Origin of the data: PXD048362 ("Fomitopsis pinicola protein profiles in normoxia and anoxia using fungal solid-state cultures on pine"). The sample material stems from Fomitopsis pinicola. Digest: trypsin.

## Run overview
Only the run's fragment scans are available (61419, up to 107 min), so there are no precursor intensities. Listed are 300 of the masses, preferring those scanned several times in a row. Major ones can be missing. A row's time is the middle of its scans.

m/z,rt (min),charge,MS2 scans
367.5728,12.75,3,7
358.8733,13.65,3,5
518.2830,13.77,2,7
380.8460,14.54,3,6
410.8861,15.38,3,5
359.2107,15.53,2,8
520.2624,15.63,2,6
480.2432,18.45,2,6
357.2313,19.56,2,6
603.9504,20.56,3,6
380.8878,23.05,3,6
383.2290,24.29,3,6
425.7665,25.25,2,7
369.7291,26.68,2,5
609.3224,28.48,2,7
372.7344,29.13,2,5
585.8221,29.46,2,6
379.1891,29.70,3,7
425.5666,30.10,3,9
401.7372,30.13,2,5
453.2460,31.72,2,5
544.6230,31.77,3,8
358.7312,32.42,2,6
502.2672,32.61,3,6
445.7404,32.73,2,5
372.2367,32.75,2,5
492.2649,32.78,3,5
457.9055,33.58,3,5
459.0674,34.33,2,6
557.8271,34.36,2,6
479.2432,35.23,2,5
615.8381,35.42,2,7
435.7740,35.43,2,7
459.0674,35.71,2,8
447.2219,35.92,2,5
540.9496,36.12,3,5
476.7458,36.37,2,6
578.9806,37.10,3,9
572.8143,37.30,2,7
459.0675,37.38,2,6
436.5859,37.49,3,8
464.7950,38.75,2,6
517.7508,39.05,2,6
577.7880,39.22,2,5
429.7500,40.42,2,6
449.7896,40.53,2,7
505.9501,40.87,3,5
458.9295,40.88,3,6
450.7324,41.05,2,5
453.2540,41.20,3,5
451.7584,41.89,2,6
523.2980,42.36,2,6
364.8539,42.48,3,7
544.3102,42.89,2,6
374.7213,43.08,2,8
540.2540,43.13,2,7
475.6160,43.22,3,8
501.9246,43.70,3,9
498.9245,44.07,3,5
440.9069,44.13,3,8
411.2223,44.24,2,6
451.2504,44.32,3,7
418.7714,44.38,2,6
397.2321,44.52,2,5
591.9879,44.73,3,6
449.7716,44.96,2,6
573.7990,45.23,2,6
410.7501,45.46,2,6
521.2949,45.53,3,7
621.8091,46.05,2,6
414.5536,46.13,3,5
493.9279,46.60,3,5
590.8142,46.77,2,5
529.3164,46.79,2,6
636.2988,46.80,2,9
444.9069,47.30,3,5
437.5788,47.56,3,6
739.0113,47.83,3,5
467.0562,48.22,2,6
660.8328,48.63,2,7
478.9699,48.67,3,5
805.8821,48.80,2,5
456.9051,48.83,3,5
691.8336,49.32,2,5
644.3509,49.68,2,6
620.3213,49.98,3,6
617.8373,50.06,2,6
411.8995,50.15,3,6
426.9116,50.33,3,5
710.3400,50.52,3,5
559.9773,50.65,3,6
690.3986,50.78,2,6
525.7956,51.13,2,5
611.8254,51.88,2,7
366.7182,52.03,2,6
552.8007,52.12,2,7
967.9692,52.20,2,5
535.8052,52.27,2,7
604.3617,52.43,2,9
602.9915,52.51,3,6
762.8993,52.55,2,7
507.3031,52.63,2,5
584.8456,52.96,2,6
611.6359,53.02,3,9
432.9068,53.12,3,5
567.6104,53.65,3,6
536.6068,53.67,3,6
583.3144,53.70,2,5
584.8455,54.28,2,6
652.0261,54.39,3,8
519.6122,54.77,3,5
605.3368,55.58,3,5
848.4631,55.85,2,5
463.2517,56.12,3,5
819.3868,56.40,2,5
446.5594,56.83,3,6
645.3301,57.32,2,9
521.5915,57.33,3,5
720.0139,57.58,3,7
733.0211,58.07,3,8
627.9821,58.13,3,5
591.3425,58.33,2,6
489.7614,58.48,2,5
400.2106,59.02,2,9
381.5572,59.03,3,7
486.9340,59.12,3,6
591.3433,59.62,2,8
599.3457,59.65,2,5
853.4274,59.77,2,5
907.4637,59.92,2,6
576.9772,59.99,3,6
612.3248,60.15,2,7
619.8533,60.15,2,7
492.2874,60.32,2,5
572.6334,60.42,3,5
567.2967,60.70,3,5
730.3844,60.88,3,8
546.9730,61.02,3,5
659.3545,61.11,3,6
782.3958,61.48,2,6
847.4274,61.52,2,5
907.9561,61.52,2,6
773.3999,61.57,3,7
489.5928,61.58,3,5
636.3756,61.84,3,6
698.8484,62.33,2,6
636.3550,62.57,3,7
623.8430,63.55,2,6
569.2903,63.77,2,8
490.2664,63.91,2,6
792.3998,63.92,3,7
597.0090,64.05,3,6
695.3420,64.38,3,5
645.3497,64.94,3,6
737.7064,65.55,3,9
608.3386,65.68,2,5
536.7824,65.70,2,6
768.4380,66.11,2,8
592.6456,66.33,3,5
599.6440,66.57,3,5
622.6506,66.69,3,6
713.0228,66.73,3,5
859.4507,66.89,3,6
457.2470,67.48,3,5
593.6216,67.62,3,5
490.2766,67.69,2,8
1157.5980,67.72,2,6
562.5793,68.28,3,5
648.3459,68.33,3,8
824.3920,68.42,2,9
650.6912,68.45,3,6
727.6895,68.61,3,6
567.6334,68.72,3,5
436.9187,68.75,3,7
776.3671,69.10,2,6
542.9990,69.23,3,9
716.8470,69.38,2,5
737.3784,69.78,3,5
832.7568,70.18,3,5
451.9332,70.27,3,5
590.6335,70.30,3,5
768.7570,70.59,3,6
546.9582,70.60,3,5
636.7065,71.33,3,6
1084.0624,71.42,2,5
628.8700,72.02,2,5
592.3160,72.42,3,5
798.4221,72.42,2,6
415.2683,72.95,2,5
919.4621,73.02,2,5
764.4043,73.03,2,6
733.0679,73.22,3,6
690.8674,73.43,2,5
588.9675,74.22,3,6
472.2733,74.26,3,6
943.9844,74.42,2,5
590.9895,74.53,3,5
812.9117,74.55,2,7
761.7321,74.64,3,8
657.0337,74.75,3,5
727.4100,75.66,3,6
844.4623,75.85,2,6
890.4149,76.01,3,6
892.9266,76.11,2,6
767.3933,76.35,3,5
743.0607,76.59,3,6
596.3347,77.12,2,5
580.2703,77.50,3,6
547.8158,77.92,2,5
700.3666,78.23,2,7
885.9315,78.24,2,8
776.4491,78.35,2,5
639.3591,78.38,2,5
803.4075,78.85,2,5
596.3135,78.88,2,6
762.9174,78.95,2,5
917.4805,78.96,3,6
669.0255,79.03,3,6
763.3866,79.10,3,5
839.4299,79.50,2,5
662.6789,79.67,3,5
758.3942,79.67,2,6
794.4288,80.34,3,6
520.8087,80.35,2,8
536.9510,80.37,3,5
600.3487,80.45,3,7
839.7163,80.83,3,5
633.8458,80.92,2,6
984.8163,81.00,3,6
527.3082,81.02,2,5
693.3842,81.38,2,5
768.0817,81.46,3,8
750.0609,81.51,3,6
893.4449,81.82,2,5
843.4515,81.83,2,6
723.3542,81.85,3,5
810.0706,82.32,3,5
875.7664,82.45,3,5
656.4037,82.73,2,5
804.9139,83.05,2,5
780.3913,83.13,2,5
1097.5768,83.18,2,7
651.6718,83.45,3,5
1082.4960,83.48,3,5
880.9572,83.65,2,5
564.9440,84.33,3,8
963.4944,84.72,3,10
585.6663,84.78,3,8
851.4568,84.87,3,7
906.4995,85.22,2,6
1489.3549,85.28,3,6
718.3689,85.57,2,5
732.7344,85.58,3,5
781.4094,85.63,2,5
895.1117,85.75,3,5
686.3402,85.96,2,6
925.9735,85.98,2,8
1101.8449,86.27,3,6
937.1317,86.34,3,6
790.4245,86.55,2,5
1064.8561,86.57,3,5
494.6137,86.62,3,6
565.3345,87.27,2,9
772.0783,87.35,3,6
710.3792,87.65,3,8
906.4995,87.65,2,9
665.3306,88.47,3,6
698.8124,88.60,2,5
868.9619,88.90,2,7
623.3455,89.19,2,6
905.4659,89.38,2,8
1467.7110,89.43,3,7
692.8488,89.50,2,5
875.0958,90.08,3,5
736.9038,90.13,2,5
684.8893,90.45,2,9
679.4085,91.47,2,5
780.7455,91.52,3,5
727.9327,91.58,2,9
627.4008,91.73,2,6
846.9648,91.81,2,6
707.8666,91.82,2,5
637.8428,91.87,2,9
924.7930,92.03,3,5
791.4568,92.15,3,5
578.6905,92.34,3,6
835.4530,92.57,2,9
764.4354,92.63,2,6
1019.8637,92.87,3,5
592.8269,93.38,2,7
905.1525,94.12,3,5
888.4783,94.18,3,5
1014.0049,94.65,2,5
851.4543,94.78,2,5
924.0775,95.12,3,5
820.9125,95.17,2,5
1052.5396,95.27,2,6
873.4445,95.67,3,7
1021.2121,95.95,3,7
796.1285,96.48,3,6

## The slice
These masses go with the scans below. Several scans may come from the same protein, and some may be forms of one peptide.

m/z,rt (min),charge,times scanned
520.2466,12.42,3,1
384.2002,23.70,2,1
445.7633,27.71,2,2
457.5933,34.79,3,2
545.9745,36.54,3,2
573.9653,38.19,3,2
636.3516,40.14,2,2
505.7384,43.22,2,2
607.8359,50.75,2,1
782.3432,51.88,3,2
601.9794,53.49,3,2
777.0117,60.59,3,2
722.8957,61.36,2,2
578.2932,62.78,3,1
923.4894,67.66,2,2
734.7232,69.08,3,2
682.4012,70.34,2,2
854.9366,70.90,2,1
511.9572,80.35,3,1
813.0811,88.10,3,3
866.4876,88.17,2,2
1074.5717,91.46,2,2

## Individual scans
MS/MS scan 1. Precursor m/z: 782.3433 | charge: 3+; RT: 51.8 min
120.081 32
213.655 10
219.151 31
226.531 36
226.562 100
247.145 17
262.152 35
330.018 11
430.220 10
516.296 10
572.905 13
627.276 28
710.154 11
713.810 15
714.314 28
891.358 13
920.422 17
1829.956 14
First choice: FVNSVQEDPDM[Oxidation]FGHVSYDSR - high
Source protein: Enhancer of mRNA-decapping protein 4 WD40 repeat region domain-containing protein (FOMPIDRAFT_1026825, S8ESN7, Fomitopsis schrenkii)
Interpreted peaks:
imm F 120.081
a2 219.151
b2 247.145
y2 262.152
y5 627.276
y12^2+ 713.810
y15-NH3^2+ 891.358
y8 920.422

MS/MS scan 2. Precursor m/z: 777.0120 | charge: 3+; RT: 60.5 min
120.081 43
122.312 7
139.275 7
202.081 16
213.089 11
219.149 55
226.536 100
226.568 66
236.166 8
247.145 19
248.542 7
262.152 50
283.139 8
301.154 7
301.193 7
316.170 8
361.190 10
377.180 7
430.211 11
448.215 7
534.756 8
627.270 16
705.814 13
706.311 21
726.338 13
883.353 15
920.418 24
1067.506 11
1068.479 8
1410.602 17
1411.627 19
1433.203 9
Relative to scan 1, the neutral mass is about 15.99 Da lighter. The peaks in common include scan 1's b2, y2, y5 and y8. Shifted by that mass, divided by the ion's charge: that scan's y12^2+ to 705.814.
First choice: FVNSVQEDPDMFGHVSYDSR - very high
Source protein: Enhancer of mRNA-decapping protein 4 WD40 repeat region domain-containing protein (FOMPIDRAFT_1026825, S8ESN7, Fomitopsis schrenkii)
Interpreted peaks:
imm F 120.081
int NS 202.081
int DP 213.089
a2 219.149
b2 247.145
y2 262.152
int VNS-H2O 283.139
int VNS 301.154
b3 361.190
y3 377.180
b4-H2O 430.211
b4 448.215
y5 627.270
y12^2+ 705.814
y12^2+ 13C 706.311
y6 726.338
y15-NH3^2+ 883.353
y8 920.418
y9 1067.506
y12 1410.602

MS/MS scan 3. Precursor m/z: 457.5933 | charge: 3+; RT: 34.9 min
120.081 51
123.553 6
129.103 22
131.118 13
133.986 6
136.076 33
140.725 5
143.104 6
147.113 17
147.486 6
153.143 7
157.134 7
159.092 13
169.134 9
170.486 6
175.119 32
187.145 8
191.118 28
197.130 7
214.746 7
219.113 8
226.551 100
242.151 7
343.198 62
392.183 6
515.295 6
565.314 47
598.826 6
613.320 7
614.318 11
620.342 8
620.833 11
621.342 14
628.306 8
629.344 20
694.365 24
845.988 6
First choice: IQTLWVANNRR - moderate
Source protein: Enhancer of mRNA-decapping protein 4 WD40 repeat region domain-containing protein (FOMPIDRAFT_1026825, S8ESN7, Fomitopsis schrenkii), if the peptide is right
Interpreted peaks:
imm W 159.092
y1 175.119
b2 242.151
b3 343.198
y9^2+ 565.314
b10^2+ 598.826
y5-NH3 613.320
y10-H2O^2+ 620.342
y10-NH3^2+ 620.833
y10^2+ 629.344

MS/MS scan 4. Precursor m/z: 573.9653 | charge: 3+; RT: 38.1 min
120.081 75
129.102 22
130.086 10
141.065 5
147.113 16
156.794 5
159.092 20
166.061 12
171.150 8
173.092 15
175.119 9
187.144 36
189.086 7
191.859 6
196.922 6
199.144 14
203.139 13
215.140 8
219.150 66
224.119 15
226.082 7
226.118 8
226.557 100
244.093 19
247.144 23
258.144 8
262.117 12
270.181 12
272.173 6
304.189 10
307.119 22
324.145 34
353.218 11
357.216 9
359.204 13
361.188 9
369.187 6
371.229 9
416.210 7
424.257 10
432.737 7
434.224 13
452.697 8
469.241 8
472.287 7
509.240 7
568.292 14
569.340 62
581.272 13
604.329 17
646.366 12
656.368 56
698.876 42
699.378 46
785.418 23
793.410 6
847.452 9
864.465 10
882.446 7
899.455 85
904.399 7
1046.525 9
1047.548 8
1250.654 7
First choice: WHPRDPDLVAVASEK - high
Source protein: Enhancer of mRNA-decapping protein 4 WD40 repeat region domain-containing protein (FOMPIDRAFT_1026825, S8ESN7, Fomitopsis schrenkii)
Interpreted peaks:
y1-H2O 129.102
y1-NH3 130.086
y1 147.113
imm W 159.092
y3-H2O^2+ 173.092
y2-H2O 258.144
b2 324.145
y4-H2O 416.210
y4 434.224
b8^2+ 509.240
precursor-NH3^3+ 568.292
y6 604.329
y13^2+ 698.876
y13^2+ 13C 699.378
b7 904.399
Likely also present: VFNESPISPR, charge 2, m/z 573.30; its peaks: y1 175.119, b2 247.144, y2 272.173, y3 359.204, b3 361.188, y4 472.287, y5 569.340, y6 656.368, y7 785.418, y8 899.455, y9 1046.525

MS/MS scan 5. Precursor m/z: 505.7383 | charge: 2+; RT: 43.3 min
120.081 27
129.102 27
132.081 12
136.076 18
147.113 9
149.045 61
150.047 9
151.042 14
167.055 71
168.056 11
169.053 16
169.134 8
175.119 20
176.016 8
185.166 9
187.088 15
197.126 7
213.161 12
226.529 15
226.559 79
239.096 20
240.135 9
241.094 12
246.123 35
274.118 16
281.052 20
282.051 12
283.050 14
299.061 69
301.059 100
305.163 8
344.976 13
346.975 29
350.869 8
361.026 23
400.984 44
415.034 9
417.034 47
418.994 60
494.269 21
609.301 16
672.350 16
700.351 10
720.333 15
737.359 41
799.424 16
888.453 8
First choice: SWQDTAFR - very high
Source protein: Enhancer of mRNA-decapping protein 4 WD40 repeat region domain-containing protein (FOMPIDRAFT_1026825, S8ESN7, Fomitopsis schrenkii)
Interpreted peaks:
imm F 120.081
y1 175.119
a2 246.123
b2 274.118
y2-NH3 305.163
y4 494.269
y5 609.301
y6-NH3 720.333
y6 737.359

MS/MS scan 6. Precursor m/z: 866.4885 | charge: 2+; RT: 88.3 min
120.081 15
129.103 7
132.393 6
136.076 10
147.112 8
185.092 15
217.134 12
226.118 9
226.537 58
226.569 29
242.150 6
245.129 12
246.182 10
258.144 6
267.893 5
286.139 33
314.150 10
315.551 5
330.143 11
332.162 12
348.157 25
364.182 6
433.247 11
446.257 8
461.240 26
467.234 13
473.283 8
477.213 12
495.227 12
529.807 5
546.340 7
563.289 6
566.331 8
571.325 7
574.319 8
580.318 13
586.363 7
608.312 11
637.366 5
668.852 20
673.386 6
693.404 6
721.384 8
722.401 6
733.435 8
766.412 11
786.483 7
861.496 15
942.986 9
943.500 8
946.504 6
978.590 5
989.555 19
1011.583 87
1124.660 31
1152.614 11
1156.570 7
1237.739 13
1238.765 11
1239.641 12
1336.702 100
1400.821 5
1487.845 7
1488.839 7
First choice: FPSYILPQLQVAEVK - very high
Source protein: Enhancer of mRNA-decapping protein 4 WD40 repeat region domain-containing protein (FOMPIDRAFT_1026825, S8ESN7, Fomitopsis schrenkii)
Interpreted peaks:
imm F 120.081
y1-H2O 129.103
imm Y 136.076
y1 147.112
a2 217.134
b2 245.129
y2 246.182
b3-H2O 314.150
int PSY-H2O 330.143
b3 332.162
int PSY 348.157
y4 446.257
int PSYI 461.240
b4-H2O 477.213
b4 495.227
int PQLQV 566.331
b5 608.312
int PQLQVA 637.366
y6 673.386
b6 721.384
y7 786.483
b8 946.504
y9 1011.583
y10 1124.660
y11 1237.739
y12 1400.821
y13 1487.845
y13 13C 1488.839

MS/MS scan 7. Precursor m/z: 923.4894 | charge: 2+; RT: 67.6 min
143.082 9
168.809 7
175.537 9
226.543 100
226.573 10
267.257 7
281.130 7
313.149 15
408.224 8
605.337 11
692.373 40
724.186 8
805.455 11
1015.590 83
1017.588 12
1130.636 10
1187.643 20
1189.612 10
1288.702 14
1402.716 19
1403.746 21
First choice: AASTLNTGDPLISPYVAR - very high
Source protein: Enhancer of mRNA-decapping protein 4 WD40 repeat region domain-containing protein (FOMPIDRAFT_1026825, S8ESN7, Fomitopsis schrenkii)
Interpreted peaks:
b2 143.082
b4-H2O 313.149
y5 605.337
y6 692.373
y7 805.455
y9 1015.590
y10 1130.636
y11 1187.643
y12 1288.702
y13 1402.716

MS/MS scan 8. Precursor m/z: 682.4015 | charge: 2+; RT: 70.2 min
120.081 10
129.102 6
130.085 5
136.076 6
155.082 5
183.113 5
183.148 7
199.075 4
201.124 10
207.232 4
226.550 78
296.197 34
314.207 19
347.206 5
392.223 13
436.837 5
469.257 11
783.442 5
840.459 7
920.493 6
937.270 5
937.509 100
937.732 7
First choice: LSIIPGPPIEATR - very high
Source protein: Enhancer of mRNA-decapping protein 4 WD40 repeat region domain-containing protein (FOMPIDRAFT_1026825, S8ESN7, Fomitopsis schrenkii)
Interpreted peaks:
int PG 155.082
b2-H2O 183.113
b2 201.124
b3-H2O 296.197
b3 314.207
y3 347.206
y7^2+ 392.223
y9^2+ 469.257
y7 783.442
y8 840.459
y9-NH3 920.493
y9 937.509

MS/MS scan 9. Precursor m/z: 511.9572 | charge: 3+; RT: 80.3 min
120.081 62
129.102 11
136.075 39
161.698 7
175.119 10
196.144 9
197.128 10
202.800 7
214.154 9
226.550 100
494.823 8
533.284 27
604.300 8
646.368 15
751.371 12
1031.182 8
First choice: KNGTVFQLLGIMGR - low
Source protein: Enhancer of mRNA-decapping protein 4 WD40 repeat region domain-containing protein (FOMPIDRAFT_1026825, S8ESN7, Fomitopsis schrenkii), if the peptide is right
Interpreted peaks:
imm F 120.081
y1 175.119
y5 533.284
y6 646.368

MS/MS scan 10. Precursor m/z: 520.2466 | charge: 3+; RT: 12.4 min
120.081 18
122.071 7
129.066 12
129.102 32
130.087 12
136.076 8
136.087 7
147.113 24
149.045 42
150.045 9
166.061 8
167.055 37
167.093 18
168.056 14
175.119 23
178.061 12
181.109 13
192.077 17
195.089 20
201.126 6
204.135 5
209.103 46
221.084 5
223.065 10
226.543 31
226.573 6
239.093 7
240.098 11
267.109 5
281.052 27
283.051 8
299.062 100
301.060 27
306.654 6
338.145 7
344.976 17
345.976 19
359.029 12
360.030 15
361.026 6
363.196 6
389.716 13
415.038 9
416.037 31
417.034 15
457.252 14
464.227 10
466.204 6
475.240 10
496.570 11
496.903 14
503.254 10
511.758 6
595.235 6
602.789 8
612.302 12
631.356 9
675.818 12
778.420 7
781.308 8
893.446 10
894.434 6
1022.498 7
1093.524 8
First choice: AHEQAEDFARQEK - very high
Source protein: Enhancer of mRNA-decapping protein 4 WD40 repeat region domain-containing protein (FOMPIDRAFT_1026825, S8ESN7, Fomitopsis schrenkii)
Interpreted peaks:
imm F 120.081
y1-H2O 129.102
y1-NH3 130.087
y1 147.113
a2 181.109
b2 209.103
b3 338.145
y6^2+ 389.716
b4 466.204
y12^3+ 496.570
y12^3+ 13C 496.903
y10-NH3^2+ 602.789
y5 631.356
y11^2+ 675.818
y6 778.420
b7 781.308
y7 893.446
y8 1022.498
y9 1093.524

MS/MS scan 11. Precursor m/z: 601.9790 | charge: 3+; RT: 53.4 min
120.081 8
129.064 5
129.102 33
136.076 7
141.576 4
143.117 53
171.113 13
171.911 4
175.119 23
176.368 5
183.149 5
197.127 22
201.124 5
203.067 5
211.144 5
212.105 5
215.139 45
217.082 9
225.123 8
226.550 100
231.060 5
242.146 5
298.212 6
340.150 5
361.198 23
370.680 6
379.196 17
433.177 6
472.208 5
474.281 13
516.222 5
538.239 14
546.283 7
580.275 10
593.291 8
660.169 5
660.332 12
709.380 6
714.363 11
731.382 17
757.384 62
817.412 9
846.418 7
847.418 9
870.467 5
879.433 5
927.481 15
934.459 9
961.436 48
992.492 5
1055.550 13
First choice: GLSESFKQGLPNELER - very high
Source protein: Enhancer of mRNA-decapping protein 4 WD40 repeat region domain-containing protein (FOMPIDRAFT_1026825, S8ESN7, Fomitopsis schrenkii)
Interpreted peaks:
imm F 120.081
a2 143.117
b2 171.113
y1 175.119
y6-NH3^2+ 370.680
y6^2+ 379.196
y4 546.283
y5 660.332
y12^2+ 709.380
y6 757.384
y14^2+ 817.412
y7 870.467
y8 927.481
b9 934.459
y9 1055.550

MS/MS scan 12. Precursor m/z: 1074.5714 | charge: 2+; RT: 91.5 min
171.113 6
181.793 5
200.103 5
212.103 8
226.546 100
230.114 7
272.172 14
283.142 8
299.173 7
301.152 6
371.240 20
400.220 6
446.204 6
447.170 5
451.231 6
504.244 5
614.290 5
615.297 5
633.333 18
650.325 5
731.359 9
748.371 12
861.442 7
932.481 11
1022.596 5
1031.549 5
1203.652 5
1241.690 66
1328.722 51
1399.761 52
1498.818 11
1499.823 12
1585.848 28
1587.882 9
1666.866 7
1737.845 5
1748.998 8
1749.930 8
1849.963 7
First choice: VAQTYSVASPIVAIDFDVPR - very high
Source protein: Enhancer of mRNA-decapping protein 4 WD40 repeat region domain-containing protein (FOMPIDRAFT_1026825, S8ESN7, Fomitopsis schrenkii)
Interpreted peaks:
b2 171.113
int AQ 200.103
int QT-H2O 212.103
int QT 230.114
y2 272.172
int AQT-H2O 283.142
b3 299.173
int AQT 301.152
y3 371.240
b4 400.220
y5 633.333
b6 650.325
b7-H2O 731.359
y6 748.371
y7 861.442
y8 932.481
y9 1031.549
y11 1241.690
y12 1328.722
y13 1399.761
y14 1498.818
y14 13C 1499.823
y15 1585.848
y17 1849.963

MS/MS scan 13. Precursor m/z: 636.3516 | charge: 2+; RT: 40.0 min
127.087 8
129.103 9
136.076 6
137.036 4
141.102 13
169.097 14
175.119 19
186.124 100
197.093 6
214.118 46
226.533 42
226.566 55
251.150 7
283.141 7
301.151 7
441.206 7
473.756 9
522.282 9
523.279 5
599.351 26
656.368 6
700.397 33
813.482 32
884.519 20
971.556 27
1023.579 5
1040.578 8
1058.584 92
First choice: NVSSAITPVVER - very high
Source protein: Enhancer of mRNA-decapping protein 4 WD40 repeat region domain-containing protein (FOMPIDRAFT_1026825, S8ESN7, Fomitopsis schrenkii)
Interpreted peaks:
y1 175.119
a2 186.124
b2-NH3 197.093
b2 214.118
b3-H2O 283.141
b3 301.151
b5-H2O 441.206
y5 599.351
y6 700.397
y7 813.482
y8 884.519
y9 971.556
y10-H2O 1040.578
y10 1058.584

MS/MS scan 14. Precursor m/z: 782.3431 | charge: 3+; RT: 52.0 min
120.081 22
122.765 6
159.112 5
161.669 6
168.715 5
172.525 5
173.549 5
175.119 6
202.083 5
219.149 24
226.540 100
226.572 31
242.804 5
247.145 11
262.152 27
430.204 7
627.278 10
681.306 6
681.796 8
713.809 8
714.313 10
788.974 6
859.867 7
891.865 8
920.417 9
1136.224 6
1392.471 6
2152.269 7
The same precursor as scan 1 and at about the same time. Shared peaks include scan 1's b2, y2, y5, y8 and y12^2+.
First choice: FVNSVQEDPDM[Oxidation]FGHVSYDSR - high
Source protein: Enhancer of mRNA-decapping protein 4 WD40 repeat region domain-containing protein (FOMPIDRAFT_1026825, S8ESN7, Fomitopsis schrenkii)
Interpreted peaks:
imm F 120.081
y1 175.119
a2 219.149
b2 247.145
y2 262.152
y5 627.278
y12^2+ 713.809
y12^2+ 13C 714.313
y8 920.417

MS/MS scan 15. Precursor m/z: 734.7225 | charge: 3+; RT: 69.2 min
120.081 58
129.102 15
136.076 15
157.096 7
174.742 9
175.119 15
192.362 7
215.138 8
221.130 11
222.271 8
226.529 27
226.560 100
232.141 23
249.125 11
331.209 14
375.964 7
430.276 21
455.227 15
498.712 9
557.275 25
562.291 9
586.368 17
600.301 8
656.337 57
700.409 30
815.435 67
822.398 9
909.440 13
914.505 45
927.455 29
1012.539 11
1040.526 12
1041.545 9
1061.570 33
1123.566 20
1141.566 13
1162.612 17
First choice: IRGDDVPSSLTFVDNGVVVGR - very high
Source protein: Enhancer of mRNA-decapping protein 4 WD40 repeat region domain-containing protein (FOMPIDRAFT_1026825, S8ESN7, Fomitopsis schrenkii)
Interpreted peaks:
imm F 120.081
int GV-CO 129.102
int GV 157.096
y1 175.119
int LT 215.138
int TF-CO 221.130
y2 232.141
int TF 249.125
y3 331.209
y4 430.276
b9-H2O^2+ 455.227
b5 557.275
b11-H2O^2+ 562.291
y6 586.368
b6 656.337
y7 700.409
y8 815.435
b8-H2O 822.398
b9-H2O 909.440
y9 914.505
b9 927.455
a10 1012.539
b10 1040.526
y10 1061.570
b11-H2O 1123.566
b11 1141.566
y11 1162.612

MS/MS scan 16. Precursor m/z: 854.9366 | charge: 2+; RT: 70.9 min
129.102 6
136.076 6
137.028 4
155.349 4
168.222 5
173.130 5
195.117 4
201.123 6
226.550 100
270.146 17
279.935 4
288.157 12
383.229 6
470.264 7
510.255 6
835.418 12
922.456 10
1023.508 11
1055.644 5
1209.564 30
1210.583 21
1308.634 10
First choice: LSSIVGETSPLDESFK - low or LSSLVGETSPLDESFK - low
The I/L forms fit the peaks equally well.
Source protein: Enhancer of mRNA-decapping protein 4 WD40 repeat region domain-containing protein (FOMPIDRAFT_1026825, S8ESN7, Fomitopsis schrenkii)
Interpreted peaks, assuming the first:
y1-H2O 129.102
a2 173.130
b2 201.123
b3-H2O 270.146
b3 288.157
b4-H2O 383.229
y4 510.255
y7 835.418
y8 922.456
y9 1023.508
y11 1209.564
y12 1308.634

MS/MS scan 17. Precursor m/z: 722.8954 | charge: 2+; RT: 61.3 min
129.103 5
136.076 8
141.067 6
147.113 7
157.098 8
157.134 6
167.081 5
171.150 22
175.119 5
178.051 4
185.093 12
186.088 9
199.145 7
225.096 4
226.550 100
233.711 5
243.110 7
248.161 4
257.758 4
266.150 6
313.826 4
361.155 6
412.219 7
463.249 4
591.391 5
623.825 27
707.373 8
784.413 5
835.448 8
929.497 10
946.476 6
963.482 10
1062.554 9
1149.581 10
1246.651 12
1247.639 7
First choice: VVPSVQQMLNTTK - very high
Source protein: Enhancer of mRNA-decapping protein 4 WD40 repeat region domain-containing protein (FOMPIDRAFT_1026825, S8ESN7, Fomitopsis schrenkii)
Interpreted peaks:
y1-H2O 129.103
y1 147.113
a2 171.150
b2 199.145
y2 248.161
int PSVQ 412.219
y4 463.249
y11^2+ 623.825
y6 707.373
y7 835.448
y8-NH3 946.476
y8 963.482
y9 1062.554
y10 1149.581
y11 1246.651

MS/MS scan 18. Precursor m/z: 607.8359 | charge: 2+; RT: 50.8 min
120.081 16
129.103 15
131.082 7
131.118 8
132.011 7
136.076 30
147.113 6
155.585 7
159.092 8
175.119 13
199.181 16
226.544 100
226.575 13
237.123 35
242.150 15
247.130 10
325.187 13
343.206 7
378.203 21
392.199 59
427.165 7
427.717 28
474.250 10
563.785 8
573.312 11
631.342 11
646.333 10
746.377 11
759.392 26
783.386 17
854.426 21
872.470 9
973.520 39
First choice: IQTLWVANNR - very high
Source protein: Enhancer of mRNA-decapping protein 4 WD40 repeat region domain-containing protein (FOMPIDRAFT_1026825, S8ESN7, Fomitopsis schrenkii)
Interpreted peaks:
imm W 159.092
y1 175.119
b2 242.150
b3-H2O 325.187
y4 474.250
y5 573.312
y6 759.392
y7 872.470
y8 973.520

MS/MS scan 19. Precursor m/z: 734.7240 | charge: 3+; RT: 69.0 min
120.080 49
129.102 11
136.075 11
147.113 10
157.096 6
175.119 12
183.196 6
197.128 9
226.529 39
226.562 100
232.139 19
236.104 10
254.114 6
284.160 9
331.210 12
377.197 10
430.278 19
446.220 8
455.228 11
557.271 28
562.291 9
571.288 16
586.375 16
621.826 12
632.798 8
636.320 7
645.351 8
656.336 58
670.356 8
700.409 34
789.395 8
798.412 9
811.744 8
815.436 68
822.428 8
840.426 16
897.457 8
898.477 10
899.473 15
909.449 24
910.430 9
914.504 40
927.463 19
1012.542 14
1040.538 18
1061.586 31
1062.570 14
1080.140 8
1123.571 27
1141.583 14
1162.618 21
The same precursor as scan 15 and at about the same time. Recurring here: that scan's y3, y4, y6, y7, y8, y9, y10 and y11.
First choice: IRGDDVPSSLTFVDNGVVVGR - very high
Source protein: Enhancer of mRNA-decapping protein 4 WD40 repeat region domain-containing protein (FOMPIDRAFT_1026825, S8ESN7, Fomitopsis schrenkii)
Interpreted peaks:
imm F 120.080
int GV-CO 129.102
int GV 157.096
y1 175.119
int VP 197.128
y2 232.139
int VPS 284.160
y3 331.210
b7^2+ 377.197
y4 430.278
b9-H2O^2+ 455.228
b5 557.271
b11-H2O^2+ 562.291
b11^2+ 571.288
y6 586.375
b12-NH3^2+ 636.320
b6 656.336
y7 700.409
y8-NH3 798.412
y8 815.436
b8 840.426
b9-H2O 909.449
b9-NH3 910.430
y9 914.504
b9 927.463
a10 1012.542
b10 1040.538
y10 1061.586
b11-H2O 1123.571
b11 1141.583
y11 1162.618

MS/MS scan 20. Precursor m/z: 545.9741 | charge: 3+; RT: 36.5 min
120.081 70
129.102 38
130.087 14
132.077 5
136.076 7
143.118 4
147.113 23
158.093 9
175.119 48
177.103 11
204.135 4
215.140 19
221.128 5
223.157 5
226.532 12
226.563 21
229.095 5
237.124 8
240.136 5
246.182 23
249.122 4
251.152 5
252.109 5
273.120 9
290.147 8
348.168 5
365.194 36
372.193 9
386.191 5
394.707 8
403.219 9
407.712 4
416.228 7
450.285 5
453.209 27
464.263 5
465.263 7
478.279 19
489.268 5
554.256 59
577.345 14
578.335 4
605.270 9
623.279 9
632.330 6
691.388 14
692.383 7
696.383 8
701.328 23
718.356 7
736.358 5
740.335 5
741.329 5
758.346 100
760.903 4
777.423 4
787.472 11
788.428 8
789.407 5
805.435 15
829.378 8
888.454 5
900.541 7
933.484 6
First choice: EIHNEILGLKQDVK - high
Source protein: Enhancer of mRNA-decapping protein 4 WD40 repeat region domain-containing protein (FOMPIDRAFT_1026825, S8ESN7, Fomitopsis schrenkii)
Interpreted peaks:
y1-H2O 129.102
y1-NH3 130.087
y1 147.113
a2 215.140
y2 246.182
b7-H2O^2+ 416.228
y12^3+ 465.263
y4 489.268
b5-H2O 605.270
b5 623.279
b6-H2O 718.356
b6 736.358
y7 787.472
b8-H2O 888.454
y8 900.541
Likely also present: LNHIVNNAGFTYDR, charge 3, m/z 545.27; its peaks: y1 175.119, y2 290.147, b3 365.194, y3 453.209, b4 478.279, y4 554.256, b5 577.345, b6 691.388, y5 701.328, y6 758.346, b7 805.435

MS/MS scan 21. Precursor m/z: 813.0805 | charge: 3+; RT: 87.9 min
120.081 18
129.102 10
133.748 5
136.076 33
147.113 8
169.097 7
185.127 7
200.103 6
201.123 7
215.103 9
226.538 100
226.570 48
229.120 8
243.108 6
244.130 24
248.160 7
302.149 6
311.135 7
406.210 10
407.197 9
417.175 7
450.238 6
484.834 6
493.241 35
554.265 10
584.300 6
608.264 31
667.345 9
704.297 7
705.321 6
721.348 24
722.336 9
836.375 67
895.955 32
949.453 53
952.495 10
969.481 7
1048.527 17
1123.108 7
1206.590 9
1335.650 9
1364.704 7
First choice: VDATFLPGSTIGATHWVAYAMTK - high
Source protein: Enhancer of mRNA-decapping protein 4 WD40 repeat region domain-containing protein (FOMPIDRAFT_1026825, S8ESN7, Fomitopsis schrenkii)
Interpreted peaks:
imm F 120.081
y1-H2O 129.102
imm Y 136.076
y1 147.113
b2 215.103
y2 248.160
y4 450.238
y17^2+ 895.955
y18^2+ 952.495
y8 969.481
y12 1335.650

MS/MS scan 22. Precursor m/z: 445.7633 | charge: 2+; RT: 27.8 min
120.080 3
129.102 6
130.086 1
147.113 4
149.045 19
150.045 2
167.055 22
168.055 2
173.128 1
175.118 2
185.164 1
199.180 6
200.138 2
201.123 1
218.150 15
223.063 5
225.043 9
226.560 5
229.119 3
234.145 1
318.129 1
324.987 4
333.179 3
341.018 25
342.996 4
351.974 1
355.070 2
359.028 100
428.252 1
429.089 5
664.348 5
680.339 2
First choice: LISTELSK - high
Source protein: Enhancer of mRNA-decapping protein 4 WD40 repeat region domain-containing protein (FOMPIDRAFT_1026825, S8ESN7, Fomitopsis schrenkii)
Interpreted peaks:
y1-H2O 129.102
y1-NH3 130.086
y1 147.113
a2 199.180
y2 234.145
y6 664.348

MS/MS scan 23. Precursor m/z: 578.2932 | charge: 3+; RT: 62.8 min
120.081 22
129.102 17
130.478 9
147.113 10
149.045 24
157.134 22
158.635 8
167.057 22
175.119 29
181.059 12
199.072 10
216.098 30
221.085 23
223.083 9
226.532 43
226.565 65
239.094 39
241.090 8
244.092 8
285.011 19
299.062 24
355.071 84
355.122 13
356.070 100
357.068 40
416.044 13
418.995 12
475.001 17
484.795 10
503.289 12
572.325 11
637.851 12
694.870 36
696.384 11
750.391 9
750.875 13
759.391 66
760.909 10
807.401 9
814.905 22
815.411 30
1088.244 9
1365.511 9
First choice: SQENMIRELEQTVR - high
Source protein: Enhancer of mRNA-decapping protein 4 WD40 repeat region domain-containing protein (FOMPIDRAFT_1026825, S8ESN7, Fomitopsis schrenkii)
Interpreted peaks:
y1 175.119
b2-NH3 199.072
b2 216.098
y4 503.289
y9^2+ 572.325
y10^2+ 637.851
y11^2+ 694.870
y12-H2O^2+ 750.391
y12-NH3^2+ 750.875
y12^2+ 759.391
y13-NH3^2+ 814.905
y13-NH3^2+ 13C 815.411

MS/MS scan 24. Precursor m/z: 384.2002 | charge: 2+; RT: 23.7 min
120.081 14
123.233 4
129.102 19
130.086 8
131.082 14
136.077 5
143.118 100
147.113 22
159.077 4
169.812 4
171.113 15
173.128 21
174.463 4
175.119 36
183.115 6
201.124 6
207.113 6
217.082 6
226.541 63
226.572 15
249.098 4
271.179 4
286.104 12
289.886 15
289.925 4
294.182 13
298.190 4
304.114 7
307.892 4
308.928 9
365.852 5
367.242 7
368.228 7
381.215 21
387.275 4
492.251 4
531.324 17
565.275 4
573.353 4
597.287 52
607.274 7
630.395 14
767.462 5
First choice: GLSESFK - low
Source protein: Enhancer of mRNA-decapping protein 4 WD40 repeat region domain-containing protein (FOMPIDRAFT_1026825, S8ESN7, Fomitopsis schrenkii), if the peptide is right
Interpreted peaks:
imm F 120.081
y1-H2O 129.102
y1-NH3 130.086
a2 143.118
y1 147.113
b2 171.113
int LS-CO 173.128
int LS-H2O 183.115
int LS 201.124
int SE 217.082
int SES-H2O 286.104
y2 294.182
int SES 304.114
y3 381.215
y4-H2O 492.251
y5 597.287

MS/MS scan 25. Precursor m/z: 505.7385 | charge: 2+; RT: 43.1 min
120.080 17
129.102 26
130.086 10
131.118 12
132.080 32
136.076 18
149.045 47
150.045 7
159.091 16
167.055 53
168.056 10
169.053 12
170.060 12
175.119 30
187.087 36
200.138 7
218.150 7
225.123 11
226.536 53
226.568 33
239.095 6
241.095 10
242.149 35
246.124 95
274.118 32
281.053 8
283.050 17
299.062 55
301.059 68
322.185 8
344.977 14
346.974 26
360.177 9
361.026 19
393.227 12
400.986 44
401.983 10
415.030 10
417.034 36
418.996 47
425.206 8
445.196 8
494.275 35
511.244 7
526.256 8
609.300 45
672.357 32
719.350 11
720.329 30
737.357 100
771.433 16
Same precursor as scan 5 and at about the same time. Recurring here: that scan's b2, y1, y4, y5 and y6.
First choice: SWQDTAFR - very high
Source protein: Enhancer of mRNA-decapping protein 4 WD40 repeat region domain-containing protein (FOMPIDRAFT_1026825, S8ESN7, Fomitopsis schrenkii)
Interpreted peaks:
imm F 120.080
imm W 159.091
y1 175.119
a2 246.124
b2 274.118
y2 322.185
y6-H2O^2+ 360.177
y3 393.227
y4 494.275
y5 609.300
y6-H2O 719.350
y6-NH3 720.329
y6 737.357

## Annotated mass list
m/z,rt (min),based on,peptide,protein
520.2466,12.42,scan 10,AHEQAEDFARQEK,Enhancer of mRNA-decapping protein 4 WD40 repeat region domain-containing protein (S8ESN7)
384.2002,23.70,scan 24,GLSESFK (uncertain),"Enhancer of mRNA-decapping protein 4 WD40 repeat region domain-containing protein (S8ESN7), if the peptide is right"
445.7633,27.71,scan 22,LISTELSK,Enhancer of mRNA-decapping protein 4 WD40 repeat region domain-containing protein (S8ESN7)
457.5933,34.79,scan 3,IQTLWVANNRR (uncertain),"Enhancer of mRNA-decapping protein 4 WD40 repeat region domain-containing protein (S8ESN7), if the peptide is right"
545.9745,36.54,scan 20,EIHNEILGLKQDVK,Enhancer of mRNA-decapping protein 4 WD40 repeat region domain-containing protein (S8ESN7)
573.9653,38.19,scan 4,WHPRDPDLVAVASEK,Enhancer of mRNA-decapping protein 4 WD40 repeat region domain-containing protein (S8ESN7)
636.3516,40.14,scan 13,NVSSAITPVVER,Enhancer of mRNA-decapping protein 4 WD40 repeat region domain-containing protein (S8ESN7)
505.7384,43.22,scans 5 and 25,SWQDTAFR,Enhancer of mRNA-decapping protein 4 WD40 repeat region domain-containing protein (S8ESN7)
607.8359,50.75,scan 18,IQTLWVANNR,Enhancer of mRNA-decapping protein 4 WD40 repeat region domain-containing protein (S8ESN7)
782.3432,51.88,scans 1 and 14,FVNSVQEDPDM[Oxidation]FGHVSYDSR,Enhancer of mRNA-decapping protein 4 WD40 repeat region domain-containing protein (S8ESN7)
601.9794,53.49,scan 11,GLSESFKQGLPNELER,Enhancer of mRNA-decapping protein 4 WD40 repeat region domain-containing protein (S8ESN7)
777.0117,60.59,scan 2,FVNSVQEDPDMFGHVSYDSR,Enhancer of mRNA-decapping protein 4 WD40 repeat region domain-containing protein (S8ESN7)
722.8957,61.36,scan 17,VVPSVQQMLNTTK,Enhancer of mRNA-decapping protein 4 WD40 repeat region domain-containing protein (S8ESN7)
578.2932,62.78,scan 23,SQENMIRELEQTVR,Enhancer of mRNA-decapping protein 4 WD40 repeat region domain-containing protein (S8ESN7)
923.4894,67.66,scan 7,AASTLNTGDPLISPYVAR,Enhancer of mRNA-decapping protein 4 WD40 repeat region domain-containing protein (S8ESN7)
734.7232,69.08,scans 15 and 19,IRGDDVPSSLTFVDNGVVVGR,Enhancer of mRNA-decapping protein 4 WD40 repeat region domain-containing protein (S8ESN7)
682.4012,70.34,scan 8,LSIIPGPPIEATR,Enhancer of mRNA-decapping protein 4 WD40 repeat region domain-containing protein (S8ESN7)
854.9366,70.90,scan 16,LSSIVGETSPLDESFK (I or L uncertain),Enhancer of mRNA-decapping protein 4 WD40 repeat region domain-containing protein (S8ESN7)
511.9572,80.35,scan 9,KNGTVFQLLGIMGR (uncertain),"Enhancer of mRNA-decapping protein 4 WD40 repeat region domain-containing protein (S8ESN7), if the peptide is right"
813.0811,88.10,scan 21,VDATFLPGSTIGATHWVAYAMTK,Enhancer of mRNA-decapping protein 4 WD40 repeat region domain-containing protein (S8ESN7)
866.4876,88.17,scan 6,FPSYILPQLQVAEVK,Enhancer of mRNA-decapping protein 4 WD40 repeat region domain-containing protein (S8ESN7)
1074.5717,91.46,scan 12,VAQTYSVASPIVAIDFDVPR,Enhancer of mRNA-decapping protein 4 WD40 repeat region domain-containing protein (S8ESN7)

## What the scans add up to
- Scans 1, 2, 4, 5, 6, 7, 8, 10, 11, 12, 13, 14, 15, 16, 17, 18, 19, 20, 21, 22, 23 and 25: 18 peptides of Enhancer of mRNA-decapping protein 4 WD40 repeat region domain-containing protein (FOMPIDRAFT_1026825, S8ESN7, Fomitopsis schrenkii). These scans cover residues 455-477, 558-572, 599-618, 646-666, 688-717, 822-836, 969-981, 985-992, 1033-1048, 1062-1073, 1101-1136, 1290-1305, 1314-1344 and 1347-1359 of its 1373 residues. Scans 3, 9 and 24 may belong here too.